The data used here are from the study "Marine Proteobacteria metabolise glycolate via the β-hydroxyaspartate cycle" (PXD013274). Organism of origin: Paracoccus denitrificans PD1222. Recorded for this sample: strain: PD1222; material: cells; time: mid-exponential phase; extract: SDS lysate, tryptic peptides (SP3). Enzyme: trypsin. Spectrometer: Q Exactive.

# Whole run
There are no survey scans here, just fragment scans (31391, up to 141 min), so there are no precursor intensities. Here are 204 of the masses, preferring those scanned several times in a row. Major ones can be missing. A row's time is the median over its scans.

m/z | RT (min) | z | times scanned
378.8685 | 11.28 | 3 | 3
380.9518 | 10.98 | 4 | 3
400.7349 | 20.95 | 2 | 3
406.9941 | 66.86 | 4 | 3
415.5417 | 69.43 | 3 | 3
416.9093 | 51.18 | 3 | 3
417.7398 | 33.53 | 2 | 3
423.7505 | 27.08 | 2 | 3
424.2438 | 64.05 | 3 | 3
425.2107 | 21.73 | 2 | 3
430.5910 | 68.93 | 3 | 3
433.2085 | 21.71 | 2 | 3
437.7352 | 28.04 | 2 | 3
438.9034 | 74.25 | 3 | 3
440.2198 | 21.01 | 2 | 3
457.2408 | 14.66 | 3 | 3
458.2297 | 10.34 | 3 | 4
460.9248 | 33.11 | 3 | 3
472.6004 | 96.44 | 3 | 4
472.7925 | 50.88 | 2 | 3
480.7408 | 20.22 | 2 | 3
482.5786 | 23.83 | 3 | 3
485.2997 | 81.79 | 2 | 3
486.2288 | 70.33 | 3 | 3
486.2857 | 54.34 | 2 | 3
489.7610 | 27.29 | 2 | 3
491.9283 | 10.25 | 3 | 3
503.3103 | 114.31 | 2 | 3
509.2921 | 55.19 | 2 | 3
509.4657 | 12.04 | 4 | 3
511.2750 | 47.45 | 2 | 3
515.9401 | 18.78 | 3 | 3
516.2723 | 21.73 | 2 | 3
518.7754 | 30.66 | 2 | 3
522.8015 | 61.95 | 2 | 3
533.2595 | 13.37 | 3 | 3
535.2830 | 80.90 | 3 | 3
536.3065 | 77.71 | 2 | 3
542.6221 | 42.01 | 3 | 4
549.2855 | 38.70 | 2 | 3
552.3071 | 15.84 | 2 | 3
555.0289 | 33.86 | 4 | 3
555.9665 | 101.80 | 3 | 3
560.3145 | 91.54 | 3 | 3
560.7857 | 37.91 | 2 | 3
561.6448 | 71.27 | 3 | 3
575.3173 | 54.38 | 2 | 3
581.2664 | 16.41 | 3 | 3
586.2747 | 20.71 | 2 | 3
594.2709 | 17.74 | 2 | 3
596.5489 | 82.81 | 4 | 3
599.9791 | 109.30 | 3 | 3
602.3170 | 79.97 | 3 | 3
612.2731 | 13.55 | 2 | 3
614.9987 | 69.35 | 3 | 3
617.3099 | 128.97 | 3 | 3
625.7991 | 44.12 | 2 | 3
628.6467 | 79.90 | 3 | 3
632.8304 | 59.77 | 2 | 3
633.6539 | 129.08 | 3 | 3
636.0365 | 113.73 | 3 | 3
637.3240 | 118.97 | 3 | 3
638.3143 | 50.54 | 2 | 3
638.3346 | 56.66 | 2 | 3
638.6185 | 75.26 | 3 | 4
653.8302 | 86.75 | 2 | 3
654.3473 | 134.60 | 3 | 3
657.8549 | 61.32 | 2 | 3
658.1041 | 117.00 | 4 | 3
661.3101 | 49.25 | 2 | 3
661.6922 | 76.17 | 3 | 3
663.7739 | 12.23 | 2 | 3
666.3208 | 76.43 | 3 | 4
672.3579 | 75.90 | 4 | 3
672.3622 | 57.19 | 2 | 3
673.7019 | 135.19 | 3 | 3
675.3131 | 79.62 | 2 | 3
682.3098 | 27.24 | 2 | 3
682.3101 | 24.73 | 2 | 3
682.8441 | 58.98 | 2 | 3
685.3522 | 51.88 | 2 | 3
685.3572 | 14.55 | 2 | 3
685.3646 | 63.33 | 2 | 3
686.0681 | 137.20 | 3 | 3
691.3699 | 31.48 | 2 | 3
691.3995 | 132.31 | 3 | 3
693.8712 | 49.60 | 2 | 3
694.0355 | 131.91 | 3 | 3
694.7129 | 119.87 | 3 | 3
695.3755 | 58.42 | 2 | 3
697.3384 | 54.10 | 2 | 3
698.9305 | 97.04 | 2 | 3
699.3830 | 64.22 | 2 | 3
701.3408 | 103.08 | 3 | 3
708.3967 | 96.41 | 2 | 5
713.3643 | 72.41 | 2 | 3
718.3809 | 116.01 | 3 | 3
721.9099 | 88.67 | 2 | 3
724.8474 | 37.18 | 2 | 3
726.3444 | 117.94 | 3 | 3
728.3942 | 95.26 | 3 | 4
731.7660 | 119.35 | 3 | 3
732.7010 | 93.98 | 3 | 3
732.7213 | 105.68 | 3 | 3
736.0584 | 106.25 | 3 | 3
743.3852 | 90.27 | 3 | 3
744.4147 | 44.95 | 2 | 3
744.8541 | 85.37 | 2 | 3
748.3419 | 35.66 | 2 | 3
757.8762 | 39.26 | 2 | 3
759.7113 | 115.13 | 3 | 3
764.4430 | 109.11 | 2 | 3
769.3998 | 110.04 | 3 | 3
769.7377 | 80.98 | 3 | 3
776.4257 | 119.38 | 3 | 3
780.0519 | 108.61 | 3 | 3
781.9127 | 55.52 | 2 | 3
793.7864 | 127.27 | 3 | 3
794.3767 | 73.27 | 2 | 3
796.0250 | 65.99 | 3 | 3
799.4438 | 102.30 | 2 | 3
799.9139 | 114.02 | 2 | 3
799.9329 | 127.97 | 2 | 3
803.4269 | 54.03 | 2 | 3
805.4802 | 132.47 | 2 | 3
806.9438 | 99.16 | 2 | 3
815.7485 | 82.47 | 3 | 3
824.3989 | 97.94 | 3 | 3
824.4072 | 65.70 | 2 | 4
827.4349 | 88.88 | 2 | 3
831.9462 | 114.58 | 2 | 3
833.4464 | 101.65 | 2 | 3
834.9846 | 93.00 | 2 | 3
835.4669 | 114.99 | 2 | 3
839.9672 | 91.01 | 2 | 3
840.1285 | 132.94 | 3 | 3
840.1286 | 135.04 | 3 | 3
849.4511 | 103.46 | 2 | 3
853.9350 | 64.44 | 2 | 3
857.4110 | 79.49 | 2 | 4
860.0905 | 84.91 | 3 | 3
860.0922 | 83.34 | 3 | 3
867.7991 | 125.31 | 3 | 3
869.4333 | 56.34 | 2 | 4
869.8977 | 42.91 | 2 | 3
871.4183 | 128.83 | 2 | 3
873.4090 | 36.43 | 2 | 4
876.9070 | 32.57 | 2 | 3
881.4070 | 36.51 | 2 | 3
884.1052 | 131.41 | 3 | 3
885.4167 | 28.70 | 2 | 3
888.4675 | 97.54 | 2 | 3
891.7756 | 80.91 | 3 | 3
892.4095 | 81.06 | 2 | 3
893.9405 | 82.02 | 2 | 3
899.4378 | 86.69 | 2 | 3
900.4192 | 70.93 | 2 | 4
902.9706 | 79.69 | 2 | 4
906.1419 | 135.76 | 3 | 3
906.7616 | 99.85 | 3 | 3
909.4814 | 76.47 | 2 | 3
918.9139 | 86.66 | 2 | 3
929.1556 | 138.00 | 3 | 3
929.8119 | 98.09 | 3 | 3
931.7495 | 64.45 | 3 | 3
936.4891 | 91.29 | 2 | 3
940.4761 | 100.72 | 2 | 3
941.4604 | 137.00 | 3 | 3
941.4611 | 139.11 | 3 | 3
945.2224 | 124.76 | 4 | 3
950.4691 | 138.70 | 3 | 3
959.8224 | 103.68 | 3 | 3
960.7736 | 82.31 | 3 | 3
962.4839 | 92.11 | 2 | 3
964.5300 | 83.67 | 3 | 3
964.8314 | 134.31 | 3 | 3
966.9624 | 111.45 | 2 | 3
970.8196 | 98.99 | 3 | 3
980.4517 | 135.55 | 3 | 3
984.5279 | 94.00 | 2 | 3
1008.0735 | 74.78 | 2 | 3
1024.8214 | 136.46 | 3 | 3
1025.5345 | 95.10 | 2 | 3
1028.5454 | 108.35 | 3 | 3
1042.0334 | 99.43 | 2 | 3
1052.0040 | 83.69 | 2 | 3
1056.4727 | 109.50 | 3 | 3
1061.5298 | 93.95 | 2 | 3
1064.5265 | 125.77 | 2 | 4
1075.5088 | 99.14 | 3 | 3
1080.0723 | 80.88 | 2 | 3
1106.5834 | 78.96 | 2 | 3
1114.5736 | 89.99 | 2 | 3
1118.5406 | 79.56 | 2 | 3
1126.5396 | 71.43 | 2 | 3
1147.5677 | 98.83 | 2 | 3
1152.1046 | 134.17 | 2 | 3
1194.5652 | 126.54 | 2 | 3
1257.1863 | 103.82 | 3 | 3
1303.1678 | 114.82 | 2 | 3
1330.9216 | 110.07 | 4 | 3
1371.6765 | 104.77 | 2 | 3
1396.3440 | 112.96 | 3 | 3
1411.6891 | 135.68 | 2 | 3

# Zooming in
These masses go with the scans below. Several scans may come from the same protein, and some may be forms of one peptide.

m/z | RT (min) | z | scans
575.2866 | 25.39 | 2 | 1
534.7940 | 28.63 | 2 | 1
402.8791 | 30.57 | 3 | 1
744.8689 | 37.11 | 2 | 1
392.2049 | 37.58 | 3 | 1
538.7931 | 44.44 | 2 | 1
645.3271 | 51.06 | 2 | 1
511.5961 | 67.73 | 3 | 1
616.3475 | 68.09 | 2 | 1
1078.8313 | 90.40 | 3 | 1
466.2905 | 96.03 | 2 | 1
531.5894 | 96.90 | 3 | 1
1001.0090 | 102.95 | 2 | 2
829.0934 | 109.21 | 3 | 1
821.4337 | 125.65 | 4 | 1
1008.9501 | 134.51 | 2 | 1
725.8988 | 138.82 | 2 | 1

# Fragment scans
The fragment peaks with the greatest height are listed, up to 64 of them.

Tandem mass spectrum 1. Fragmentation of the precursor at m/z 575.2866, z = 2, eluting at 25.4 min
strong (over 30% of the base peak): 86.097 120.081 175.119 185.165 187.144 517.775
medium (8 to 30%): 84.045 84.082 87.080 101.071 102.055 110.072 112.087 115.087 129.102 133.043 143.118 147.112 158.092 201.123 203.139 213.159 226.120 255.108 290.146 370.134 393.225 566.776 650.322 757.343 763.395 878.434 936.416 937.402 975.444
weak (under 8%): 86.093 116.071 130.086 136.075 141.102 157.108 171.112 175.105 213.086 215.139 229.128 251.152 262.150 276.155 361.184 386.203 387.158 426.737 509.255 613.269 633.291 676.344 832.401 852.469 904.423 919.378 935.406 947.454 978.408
Peptide matches:
1. DRDIQEFAR: 99%
From: 2-octaprenylphenol hydroxylase (Pden_4510, A1BAN0)
Fragment matches:
175.119	y(1) +R
393.225	y(3) +FA
650.322	y(5) +QE
763.395	y(6) +I
878.434	y(7) +D
517.775	y(8)^2 +R
387.158	b(3) +DRD
757.343	b(6) +IQE
904.423	b(7) +F
975.444	b(8) +A
157.108	y(1)-H2O
158.092	y(1)-NH3
229.128	y(2)-NH3
633.291	y(5)-NH3
509.255	y(8)-NH3^2
255.108	b(2)-NH3
370.134	b(3)-NH3
947.454	a(8)
566.776	precursor-NH3^2
84.045	E-H2O immonium
86.097	L/I immonium
101.071	Q immonium
102.055	E immonium
112.087	R-NH3 immonium
120.081	F immonium

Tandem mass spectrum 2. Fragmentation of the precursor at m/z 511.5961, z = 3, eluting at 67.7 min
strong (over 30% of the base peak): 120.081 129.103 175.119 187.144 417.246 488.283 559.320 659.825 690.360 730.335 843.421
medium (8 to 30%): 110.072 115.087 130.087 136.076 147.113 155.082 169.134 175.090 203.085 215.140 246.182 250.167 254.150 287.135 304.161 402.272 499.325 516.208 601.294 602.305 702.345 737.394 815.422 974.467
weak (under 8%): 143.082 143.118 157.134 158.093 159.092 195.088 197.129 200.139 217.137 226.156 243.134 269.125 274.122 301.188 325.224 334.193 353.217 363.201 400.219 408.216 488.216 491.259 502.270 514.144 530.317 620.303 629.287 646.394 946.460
Peptide matches:
1. TIDRDELMAAIER: 99%
From: Transcriptional regulator, TetR family (Pden_2940, A1B680)
Fragment matches:
175.119	y(1) +R
304.161	y(2) +E
417.246	y(3) +I
488.283	y(4) +A
559.320	y(5) +A
690.360	y(6) +M
602.305	y(10)^2
659.825	y(11)^2 +D
215.140	b(2) +TI
601.294	b(5) +DRD
730.335	b(6) +E
843.421	b(7) +L
974.467	b(8) +M
158.093	y(1)-NH3
287.135	y(2)-NH3
400.219	y(3)-NH3
197.129	b(2)-H2O
187.144	a(2)
702.345	a(6)
815.422	a(7)
946.460	a(8)
115.087	internal-AA-CO
143.082	internal-AA
175.090	internal-MA-CO
203.085	internal-MA
243.134	internal-EL
274.122	internal-MAA
516.208	internal-DRDE

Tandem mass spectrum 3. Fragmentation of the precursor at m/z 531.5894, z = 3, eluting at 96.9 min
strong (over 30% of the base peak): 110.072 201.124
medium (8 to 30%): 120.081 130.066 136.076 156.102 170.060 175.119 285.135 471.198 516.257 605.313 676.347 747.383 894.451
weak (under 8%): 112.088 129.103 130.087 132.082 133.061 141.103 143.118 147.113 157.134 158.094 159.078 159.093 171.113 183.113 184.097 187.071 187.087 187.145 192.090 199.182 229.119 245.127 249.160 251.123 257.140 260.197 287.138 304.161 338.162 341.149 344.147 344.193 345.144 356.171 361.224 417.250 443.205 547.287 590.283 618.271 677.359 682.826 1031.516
Peptide matches:
1. DIDAFHFAAGMIER: 99%
From: 2-octaprenylphenol hydroxylase (Pden_4510, A1BAN0)
Fragment matches:
175.119	y(1) +R
304.161	y(2) +E
417.250	y(3) +I
605.313	y(5) +GM
676.347	y(6) +A
747.383	y(7) +A
894.451	y(8) +F
1031.516	y(9) +H
516.257	y(9)^2
682.826	y(12)^2 +DAF
229.119	b(2) +DI
344.147	b(3) +D
158.094	y(1)-NH3
287.138	y(2)-NH3
341.149	b(6)-H2O^2
201.124	a(2)
159.078	internal-DA-CO
187.071	internal-DA
257.140	internal-FH-CO
285.135	internal-FH
356.171	internal-AFH
471.198	internal-DAFH
110.072	H immonium
112.088	R-NH3 immonium
120.081	F immonium

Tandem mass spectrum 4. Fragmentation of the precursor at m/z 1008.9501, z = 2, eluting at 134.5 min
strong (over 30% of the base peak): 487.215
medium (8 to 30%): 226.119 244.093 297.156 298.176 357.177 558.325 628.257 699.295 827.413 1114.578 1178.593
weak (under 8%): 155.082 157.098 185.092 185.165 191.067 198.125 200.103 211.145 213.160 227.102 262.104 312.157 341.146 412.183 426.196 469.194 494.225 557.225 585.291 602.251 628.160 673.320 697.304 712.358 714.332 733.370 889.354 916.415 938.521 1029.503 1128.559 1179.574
Peptide matches:
1. NEILDELMAVAESDPGAAGD: 90%
From: Transcriptional regulator, TetR family (Pden_2940, A1B680)
Fragment matches:
191.067	y(2) +GD
262.104	y(3) +A
487.215	y(6) +PGA
889.354	y(10)
244.093	b(2) +NE
357.177	b(3) +I
585.291	b(5) +LD
714.332	b(6) +E
827.413	b(7) +L
1029.503	b(9) +MA
1128.559	b(10) +V
697.304	b(6)-NH3
155.082	internal-PG
200.103	internal-GAA
226.119	internal-PGA
297.156	internal-PGAA
341.146	internal-DPGA

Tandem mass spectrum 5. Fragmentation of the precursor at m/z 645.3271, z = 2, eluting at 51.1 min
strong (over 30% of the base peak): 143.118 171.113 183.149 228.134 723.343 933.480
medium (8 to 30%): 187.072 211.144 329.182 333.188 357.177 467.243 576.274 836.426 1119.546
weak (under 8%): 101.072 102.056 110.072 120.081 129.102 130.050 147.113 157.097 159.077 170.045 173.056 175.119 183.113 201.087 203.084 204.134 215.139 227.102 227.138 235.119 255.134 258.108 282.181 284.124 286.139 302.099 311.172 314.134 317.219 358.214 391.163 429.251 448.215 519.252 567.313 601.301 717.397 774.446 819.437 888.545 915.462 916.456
Peptide matches:
1. AVGEPIFGADASR: 99%
From: 2-octaprenylphenol hydroxylase (Pden_4510, A1BAN0)
Fragment matches:
175.119	y(1) +R
333.188	y(3) +AS
448.215	y(4) +D
519.252	y(5) +A
576.274	y(6) +G
723.343	y(7) +F
836.426	y(8) +I
933.480	y(9) +P
467.243	y(9)^2
1119.546	y(11) +GE
171.113	b(2) +AV
228.134	b(3) +G
357.177	b(4) +E
567.313	b(6) +PI
915.462	y(9)-H2O
916.456	y(9)-NH3
601.301	y(12)-NH3^2
143.118	a(2)
329.182	a(4)
129.102	internal-VG-CO
157.097	internal-VG
159.077	internal-AS
183.149	internal-PI-CO
187.072	internal-GE
211.144	internal-PI
227.102	internal-EP
258.108	internal-ADA
284.124	internal-GEP
286.139	internal-VGE
358.214	internal-PIF
391.163	internal-FGAD
102.056	E immonium
120.081	F immonium

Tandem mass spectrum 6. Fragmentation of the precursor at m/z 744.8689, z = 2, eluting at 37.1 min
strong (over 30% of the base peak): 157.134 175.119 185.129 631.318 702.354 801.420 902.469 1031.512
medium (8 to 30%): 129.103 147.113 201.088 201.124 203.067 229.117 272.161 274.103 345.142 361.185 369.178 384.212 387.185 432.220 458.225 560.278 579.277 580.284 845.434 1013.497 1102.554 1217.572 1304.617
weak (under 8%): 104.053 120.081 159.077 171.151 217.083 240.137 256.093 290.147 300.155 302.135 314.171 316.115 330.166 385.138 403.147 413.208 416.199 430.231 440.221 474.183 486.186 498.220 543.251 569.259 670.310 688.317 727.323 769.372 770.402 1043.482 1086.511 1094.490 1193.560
Peptide matches:
1. LASDAETVAAQAADR: 99%
From: Transcriptional regulator, TetR family (Pden_2940, A1B680)
Fragment matches:
175.119	y(1) +R
290.147	y(2) +D
361.185	y(3) +A
432.220	y(4) +A
560.278	y(5) +Q
631.318	y(6) +A
702.354	y(7) +A
801.420	y(8) +V
902.469	y(9) +T
1031.512	y(10) +E
1102.554	y(11) +A
1217.572	y(12) +D
1304.617	y(13) +S
185.129	b(2) +LA
272.161	b(3) +S
387.185	b(4) +D
458.225	b(5) +A
688.317	b(7) +ET
543.251	y(5)-NH3
1013.497	y(10)-H2O
369.178	b(4)-H2O
569.259	b(6)-H2O
670.310	b(7)-H2O
769.372	b(8)-H2O
157.134	a(2)
430.231	a(5)
159.077	internal-AS
201.088	internal-AE
201.124	internal-TV
203.067	internal-SD
256.093	internal-ASD-H2O
274.103	internal-ASD
302.135	internal-AET
316.115	internal-DAE
330.166	internal-ETV
345.142	internal-ASDA
403.147	internal-SDAE

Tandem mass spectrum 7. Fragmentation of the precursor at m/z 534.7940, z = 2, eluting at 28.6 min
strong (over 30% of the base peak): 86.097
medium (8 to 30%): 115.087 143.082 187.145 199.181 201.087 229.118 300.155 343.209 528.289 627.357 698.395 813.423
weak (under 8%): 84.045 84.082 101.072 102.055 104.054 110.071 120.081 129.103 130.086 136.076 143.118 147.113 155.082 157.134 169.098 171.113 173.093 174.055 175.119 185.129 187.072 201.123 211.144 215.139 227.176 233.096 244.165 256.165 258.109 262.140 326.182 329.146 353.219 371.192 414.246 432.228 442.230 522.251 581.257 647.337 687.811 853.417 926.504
Peptide matches:
1. AALDAVNAPAR: 99%
From: 2-octaprenylphenol hydroxylase (Pden_4510, A1BAN0)
Fragment matches:
175.119	y(1) +R
343.209	y(3) +PA
414.246	y(4) +A
528.289	y(5) +N
627.357	y(6) +V
698.395	y(7) +A
813.423	y(8) +D
926.504	y(9) +L
143.082	b(2) +AA
256.165	b(3) +L
371.192	b(4) +D
442.230	b(5) +A
326.182	y(3)-NH3
115.087	a(2)
143.118	internal-AV-CO
157.134	internal-AL-CO
169.098	internal-AP
171.113	internal-AV
185.129	internal-AL
187.072	internal-DA
201.123	internal-LD-CO
229.118	internal-LD
300.155	internal-ALD
86.097	L/I immonium

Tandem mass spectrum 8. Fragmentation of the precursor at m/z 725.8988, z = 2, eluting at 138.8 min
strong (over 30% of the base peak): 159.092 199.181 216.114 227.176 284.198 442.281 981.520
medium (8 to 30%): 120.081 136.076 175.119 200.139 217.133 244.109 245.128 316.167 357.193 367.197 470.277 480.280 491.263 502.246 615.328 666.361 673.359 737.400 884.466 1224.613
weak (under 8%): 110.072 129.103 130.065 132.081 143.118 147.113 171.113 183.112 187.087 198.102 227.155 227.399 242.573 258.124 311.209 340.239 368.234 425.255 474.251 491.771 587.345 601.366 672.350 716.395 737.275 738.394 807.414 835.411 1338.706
Peptide matches:
1. ILGWPFAWLGYK: 99%
From: 2-octaprenylphenol hydroxylase (Pden_4510, A1BAN0)
Fragment matches:
147.113	y(1) +K
367.197	y(3) +GY
480.280	y(4) +L
666.361	y(5) +W
737.400	y(6) +A
884.466	y(7) +F
981.520	y(8) +P
491.263	y(8)^2
1224.613	y(10) +GW
227.176	b(2) +IL
284.198	b(3) +G
470.277	b(4) +W
129.103	y(1)-H2O
199.181	a(2)
442.281	a(4)
143.118	internal-LG-CO
171.113	internal-LG
216.114	internal-GW-CO
217.133	internal-PF-CO
244.109	internal-GW
245.128	internal-PF
258.124	internal-AW
316.167	internal-PFA
357.193	internal-LGW
502.246	internal-WPFA
615.328	internal-PFAWL
672.350	internal-PFAWLG
120.081	F immonium
136.076	Y immonium
159.092	W immonium

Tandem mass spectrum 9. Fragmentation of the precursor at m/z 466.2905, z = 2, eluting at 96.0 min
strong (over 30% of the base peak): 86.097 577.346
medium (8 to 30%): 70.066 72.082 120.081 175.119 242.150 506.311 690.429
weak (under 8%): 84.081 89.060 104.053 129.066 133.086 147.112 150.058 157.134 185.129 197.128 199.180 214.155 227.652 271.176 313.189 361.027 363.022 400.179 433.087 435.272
Peptide matches:
1. AGLLAAFIR: 99%
From: Transcriptional regulator, TetR family (Pden_2940, A1B680)
Fragment matches:
175.119	y(1) +R
435.272	y(3) +FI
506.311	y(4) +A
577.346	y(5) +A
690.429	y(6) +L
129.066	b(2) +AG
242.150	b(3) +L
271.176	y(2)-NH3
214.155	a(3)
157.134	internal-LA-CO
185.129	internal-LA
86.097	L/I immonium
120.081	F immonium

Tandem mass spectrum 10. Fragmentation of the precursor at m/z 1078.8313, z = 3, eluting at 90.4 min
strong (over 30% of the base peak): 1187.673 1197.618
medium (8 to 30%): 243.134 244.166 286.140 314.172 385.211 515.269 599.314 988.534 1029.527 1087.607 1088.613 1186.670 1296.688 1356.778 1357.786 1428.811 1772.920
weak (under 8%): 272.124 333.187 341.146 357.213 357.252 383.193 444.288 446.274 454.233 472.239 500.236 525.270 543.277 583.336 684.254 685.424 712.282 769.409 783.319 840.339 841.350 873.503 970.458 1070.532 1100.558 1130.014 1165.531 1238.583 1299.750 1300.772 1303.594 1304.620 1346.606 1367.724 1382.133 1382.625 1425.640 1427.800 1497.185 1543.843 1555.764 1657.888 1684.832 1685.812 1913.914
Peptide matches:
1. LEAASASEFAENTGGDEGMAVPAPYWHLSAR: 99%
From: 2-octaprenylphenol hydroxylase (Pden_4510, A1BAN0)
Fragment matches:
333.187	y(3) +SAR
446.274	y(4) +L
583.336	y(5) +H
769.409	y(6) +W
1029.527	y(8) +PY
515.269	y(8)^2
1100.558	y(9) +A
1197.618	y(10) +P
599.314	y(10)^2
1296.688	y(11) +V
1367.724	y(12) +A
1555.764	y(14) +GM
1684.832	y(15) +E
1913.914	y(18) +GGD
1238.583	y(23)^2
1346.606	y(25)^2 +SE
1382.133	y(26)^2 +A
1425.640	y(27)^2 +S
243.134	b(2) +LE
314.172	b(3) +A
385.211	b(4) +A
472.239	b(5) +S
543.277	b(6) +A
454.233	b(5)-H2O
525.270	b(6)-H2O
1303.594	b(13)-H2O
357.213	a(4)
272.124	internal-EAA
1382.625	y(26)^2 13C
Probably co-isolated: GVEVDNDAGIVVDSTGALSLPK/2 at m/z 1078.56, with y(2) 244.166, b(3) 286.140, y(3) 357.252, b(5) 500.236, y(7) 685.424, y(9) 873.503, y(10) 988.534, y(11) 1087.607, y(12) 1186.670, y(13) 1299.750, y(14) 1356.778

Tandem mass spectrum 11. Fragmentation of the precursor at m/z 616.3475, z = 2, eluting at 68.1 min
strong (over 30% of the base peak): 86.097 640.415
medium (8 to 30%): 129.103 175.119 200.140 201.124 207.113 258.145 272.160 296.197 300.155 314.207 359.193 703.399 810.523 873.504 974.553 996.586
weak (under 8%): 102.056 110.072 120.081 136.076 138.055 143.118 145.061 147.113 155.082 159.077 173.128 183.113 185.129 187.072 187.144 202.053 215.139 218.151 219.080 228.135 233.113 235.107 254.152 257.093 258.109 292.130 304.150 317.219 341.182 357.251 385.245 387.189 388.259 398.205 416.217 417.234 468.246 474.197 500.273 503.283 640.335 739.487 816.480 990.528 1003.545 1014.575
Peptide matches:
1. SGITGLSIDAVAK: 99%
From: Transcriptional regulator, TetR family (Pden_2940, A1B680)
Fragment matches:
147.113	y(1) +K
218.151	y(2) +A
317.219	y(3) +V
388.259	y(4) +A
503.283	y(5) +D
703.399	y(7) +SI
816.480	y(8) +L
873.504	y(9) +G
974.553	y(10) +T
145.061	b(2) +SG
258.145	b(3) +I
359.193	b(4) +T
416.217	b(5) +G
129.103	y(1)-H2O
200.140	y(2)-H2O
201.124	y(2)-NH3
341.182	b(4)-H2O
398.205	b(5)-H2O
159.077	internal-TG
187.072	internal-DA
187.144	internal-IT-CO
215.139	internal-IT
254.152	internal-GIT-H2O
272.160	internal-GIT
296.197	internal-LSI-H2O
300.155	internal-IDA
314.207	internal-LSI
385.245	internal-ITGL
387.189	internal-SIDA
86.097	L/I immonium

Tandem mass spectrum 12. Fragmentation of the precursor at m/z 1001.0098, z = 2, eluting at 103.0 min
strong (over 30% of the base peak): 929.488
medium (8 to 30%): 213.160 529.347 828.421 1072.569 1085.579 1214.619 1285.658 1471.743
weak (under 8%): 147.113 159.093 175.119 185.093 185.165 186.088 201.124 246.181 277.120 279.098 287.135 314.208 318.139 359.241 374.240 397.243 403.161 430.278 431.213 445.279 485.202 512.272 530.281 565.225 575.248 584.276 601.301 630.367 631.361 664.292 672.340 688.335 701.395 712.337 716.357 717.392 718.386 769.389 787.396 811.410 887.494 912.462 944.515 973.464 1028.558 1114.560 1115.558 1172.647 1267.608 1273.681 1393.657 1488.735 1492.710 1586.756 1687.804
Peptide matches:
1. VLTTDWAEGVPMGDVAALR: 99%
From: 2-octaprenylphenol hydroxylase (Pden_4510, A1BAN0)
Fragment matches:
175.119	y(1) +R
359.241	y(3) +AL
430.278	y(4) +A
529.347	y(5) +V
701.395	y(7) +GD
929.488	y(9) +PM
1028.558	y(10) +V
1085.579	y(11) +G
1214.619	y(12) +E
1285.658	y(13) +A
1471.743	y(14) +W
1586.756	y(15) +D
1687.804	y(16) +T
213.160	b(2) +VL
314.208	b(3) +T
530.281	b(5) +TD
716.357	b(6) +W
787.396	b(7) +A
973.464	b(9) +EG
912.462	y(9)-NH3
397.243	b(4)-H2O
512.272	b(5)-H2O
769.389	b(7)-H2O
185.165	a(2)
403.161	internal-TDW
431.213	internal-LTTD
159.093	W immonium

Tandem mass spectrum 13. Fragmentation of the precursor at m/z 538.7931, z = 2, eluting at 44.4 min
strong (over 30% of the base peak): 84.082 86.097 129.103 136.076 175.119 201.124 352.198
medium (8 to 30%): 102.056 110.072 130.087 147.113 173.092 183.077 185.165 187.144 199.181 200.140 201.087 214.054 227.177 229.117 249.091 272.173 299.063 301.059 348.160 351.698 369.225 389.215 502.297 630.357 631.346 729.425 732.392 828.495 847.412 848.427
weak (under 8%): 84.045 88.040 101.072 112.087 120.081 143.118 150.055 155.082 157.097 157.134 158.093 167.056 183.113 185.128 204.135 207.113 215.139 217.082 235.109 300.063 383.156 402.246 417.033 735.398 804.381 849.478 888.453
Peptide matches:
1. TM[Oxidation]VVVEGVAR: 90%
From: 2-octaprenylphenol hydroxylase (Pden_4510, A1BAN0)
Fragment matches:
175.119	y(1) +R
402.246	y(4) +GVA
630.357	y(6) +VE
729.425	y(7) +V
828.495	y(8) +V
249.091	b(2) +TM[Oxidation]
348.160	b(3) +V
158.093	y(1)-NH3
84.045	E-H2O immonium
102.056	E immonium
112.087	R-NH3 immonium

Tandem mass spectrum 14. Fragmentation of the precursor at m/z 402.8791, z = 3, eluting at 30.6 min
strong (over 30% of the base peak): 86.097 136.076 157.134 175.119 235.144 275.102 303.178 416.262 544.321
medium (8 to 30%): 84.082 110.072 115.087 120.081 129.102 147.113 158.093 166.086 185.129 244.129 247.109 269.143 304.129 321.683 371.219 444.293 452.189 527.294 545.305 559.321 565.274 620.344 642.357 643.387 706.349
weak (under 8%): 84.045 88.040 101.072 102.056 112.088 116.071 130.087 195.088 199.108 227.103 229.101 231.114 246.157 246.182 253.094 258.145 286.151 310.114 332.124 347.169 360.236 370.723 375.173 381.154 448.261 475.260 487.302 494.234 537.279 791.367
Peptide matches:
1. AAGHDLPEIGAR: 99%
From: 2-octaprenylphenol hydroxylase (Pden_4510, A1BAN0)
Fragment matches:
175.119	y(1) +R
246.157	y(2) +A
303.178	y(3) +G
416.262	y(4) +I
545.305	y(5) +E
642.357	y(6) +P
321.683	y(6)^2
452.189	b(5)
565.274	b(6) +L
791.367	b(8) +PE
158.093	y(1)-NH3
286.151	y(3)-NH3
527.294	y(5)-H2O
115.087	a(2)
537.279	a(6)
310.114	internal-GHD
381.154	internal-AGHD
84.045	E-H2O immonium
86.097	L/I immonium
88.040	D immonium
102.056	E immonium
110.072	H immonium
112.088	R-NH3 immonium

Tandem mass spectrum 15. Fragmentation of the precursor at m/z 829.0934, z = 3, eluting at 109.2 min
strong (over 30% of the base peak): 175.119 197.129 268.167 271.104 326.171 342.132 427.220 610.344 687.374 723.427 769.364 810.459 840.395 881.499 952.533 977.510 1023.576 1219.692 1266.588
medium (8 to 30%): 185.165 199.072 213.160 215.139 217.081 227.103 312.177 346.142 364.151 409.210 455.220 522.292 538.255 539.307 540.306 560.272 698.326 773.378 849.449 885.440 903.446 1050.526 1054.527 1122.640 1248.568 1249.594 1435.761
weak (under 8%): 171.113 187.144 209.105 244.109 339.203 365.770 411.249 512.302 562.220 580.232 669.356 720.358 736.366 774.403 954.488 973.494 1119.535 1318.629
Peptide matches:
1. PVETLFSEFSEPVAAASIAQVHR: 99%
From: 2-octaprenylphenol hydroxylase (Pden_4510, A1BAN0)
Fragment matches:
175.119	y(1) +R
312.177	y(2) +H
411.249	y(3) +V
539.307	y(4) +Q
610.344	y(5) +A
723.427	y(6) +I
810.459	y(7) +S
881.499	y(8) +A
952.533	y(9) +A
1023.576	y(10) +A
1122.640	y(11) +V
1219.692	y(12) +P
1435.761	y(14) +SE
973.494	y(18)^2
197.129	b(2) +PV
326.171	b(3) +E
427.220	b(4) +T
540.306	b(5) +L
687.374	b(6) +F
774.403	b(7) +S
903.446	b(8) +E
1050.526	b(9) +F
1266.588	b(11) +SE
409.210	b(4)-H2O
522.292	b(5)-H2O
669.356	b(6)-H2O
885.440	b(8)-H2O
1119.535	b(10)-H2O
1248.568	b(11)-H2O
171.113	internal-VA
187.144	internal-TL-CO
199.072	internal-SE-H2O
215.139	internal-TL
217.081	internal-SE
227.103	internal-EP
268.167	internal-PVA
339.203	internal-PVAA
346.142	internal-FSE-H2O
364.151	internal-FSE

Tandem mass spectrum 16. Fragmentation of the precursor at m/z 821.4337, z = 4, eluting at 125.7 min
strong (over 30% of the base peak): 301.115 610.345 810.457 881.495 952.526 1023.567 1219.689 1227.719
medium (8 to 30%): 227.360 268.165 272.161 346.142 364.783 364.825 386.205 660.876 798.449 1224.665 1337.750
Compared with scan 15, this peptide measures about 797.45 Da heavier. Shared peaks include scan 15's y(5), y(7), y(8), y(9), y(10) and y(12). Moved by the same mass: scan 15's b(4) to 1224.665 (b(12) here), b(5) to 1337.750 (b(13) here).
Peptide matches:
1. TVAAELGRPVETLFSEFSEPVAAASIAQVHR: 90%
From: 2-octaprenylphenol hydroxylase (Pden_4510, A1BAN0)
Fragment matches:
610.345	y(5)
810.457	y(7) +SI
881.495	y(8) +A
952.526	y(9) +A
1023.567	y(10) +A
1219.689	y(12) +PV
272.161	b(3) +TVA
798.449	b(8)
1224.665	b(12)
1337.750	b(13) +L
268.165	internal-PVA

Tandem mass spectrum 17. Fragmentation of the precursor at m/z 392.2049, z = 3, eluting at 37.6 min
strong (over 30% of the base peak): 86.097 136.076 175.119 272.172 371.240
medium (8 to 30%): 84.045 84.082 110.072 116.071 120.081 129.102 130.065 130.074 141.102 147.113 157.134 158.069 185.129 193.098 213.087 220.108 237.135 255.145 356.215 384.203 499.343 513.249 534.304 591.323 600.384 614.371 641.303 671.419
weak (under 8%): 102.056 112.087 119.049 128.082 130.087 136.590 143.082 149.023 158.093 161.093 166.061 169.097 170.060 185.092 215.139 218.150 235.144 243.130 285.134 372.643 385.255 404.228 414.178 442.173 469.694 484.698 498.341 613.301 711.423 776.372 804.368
Peptide matches:
1. VHFEAGYVPR: 99%
From: 2-octaprenylphenol hydroxylase (Pden_4510, A1BAN0)
Fragment matches:
175.119	y(1) +R
272.172	y(2) +P
136.590	y(2)^2
371.240	y(3) +V
534.304	y(4) +Y
591.323	y(5) +G
237.135	b(2) +VH
384.203	b(3) +F
513.249	b(4) +E
641.303	b(6) +AG
804.368	b(7) +Y
158.093	y(1)-NH3
255.145	y(2)-NH3
776.372	a(7)
285.134	internal-HF
414.178	internal-HFE
84.045	E-H2O immonium
102.056	E immonium
110.072	H immonium
112.087	R-NH3 immonium
120.081	F immonium
136.076	Y immonium

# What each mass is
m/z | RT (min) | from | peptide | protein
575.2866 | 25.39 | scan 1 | DRDIQEFAR | 2-octaprenylphenol hydroxylase (A1BAN0)
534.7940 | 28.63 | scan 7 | AALDAVNAPAR | 2-octaprenylphenol hydroxylase (A1BAN0)
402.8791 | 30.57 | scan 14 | AAGHDLPEIGAR | 2-octaprenylphenol hydroxylase (A1BAN0)
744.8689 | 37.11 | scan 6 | LASDAETVAAQAADR | Transcriptional regulator, TetR family (A1B680)
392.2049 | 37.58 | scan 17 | VHFEAGYVPR | 2-octaprenylphenol hydroxylase (A1BAN0)
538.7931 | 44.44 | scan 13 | TM[Oxidation]VVVEGVAR | 2-octaprenylphenol hydroxylase (A1BAN0)
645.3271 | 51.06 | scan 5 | AVGEPIFGADASR | 2-octaprenylphenol hydroxylase (A1BAN0)
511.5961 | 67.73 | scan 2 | TIDRDELMAAIER | Transcriptional regulator, TetR family (A1B680)
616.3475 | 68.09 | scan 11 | SGITGLSIDAVAK | Transcriptional regulator, TetR family (A1B680)
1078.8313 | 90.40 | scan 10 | LEAASASEFAENTGGDEGMAVPAPYWHLSAR | 2-octaprenylphenol hydroxylase (A1BAN0)
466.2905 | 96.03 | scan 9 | AGLLAAFIR | Transcriptional regulator, TetR family (A1B680)
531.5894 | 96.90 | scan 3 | DIDAFHFAAGMIER | 2-octaprenylphenol hydroxylase (A1BAN0)
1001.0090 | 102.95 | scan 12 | VLTTDWAEGVPMGDVAALR | 2-octaprenylphenol hydroxylase (A1BAN0)
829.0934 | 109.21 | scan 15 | PVETLFSEFSEPVAAASIAQVHR | 2-octaprenylphenol hydroxylase (A1BAN0)
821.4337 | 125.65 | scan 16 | TVAAELGRPVETLFSEFSEPVAAASIAQVHR | 2-octaprenylphenol hydroxylase (A1BAN0)
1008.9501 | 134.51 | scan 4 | NEILDELMAVAESDPGAAGD | Transcriptional regulator, TetR family (A1B680)
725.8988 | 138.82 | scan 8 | ILGWPFAWLGYK | 2-octaprenylphenol hydroxylase (A1BAN0)

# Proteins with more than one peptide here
- Scans 1, 3, 5, 7, 8, 10, 12, 13, 14, 15, 16 and 17: 12 peptides of 2-octaprenylphenol hydroxylase (Pden_4510, A1BAN0). These scans cover residues 25-35, 42-53, 112-142, 168-181, 210-240, 242-272, 341-359, 363-375 and 406-415 of its 511 residues.
- Scans 2, 4, 6, 9 and 11: 5 peptides of Transcriptional regulator, TetR family (Pden_2940, A1B680). These scans cover residues 6-18, 23-35, 52-60, 125-139 and 169-188 of its 188 residues.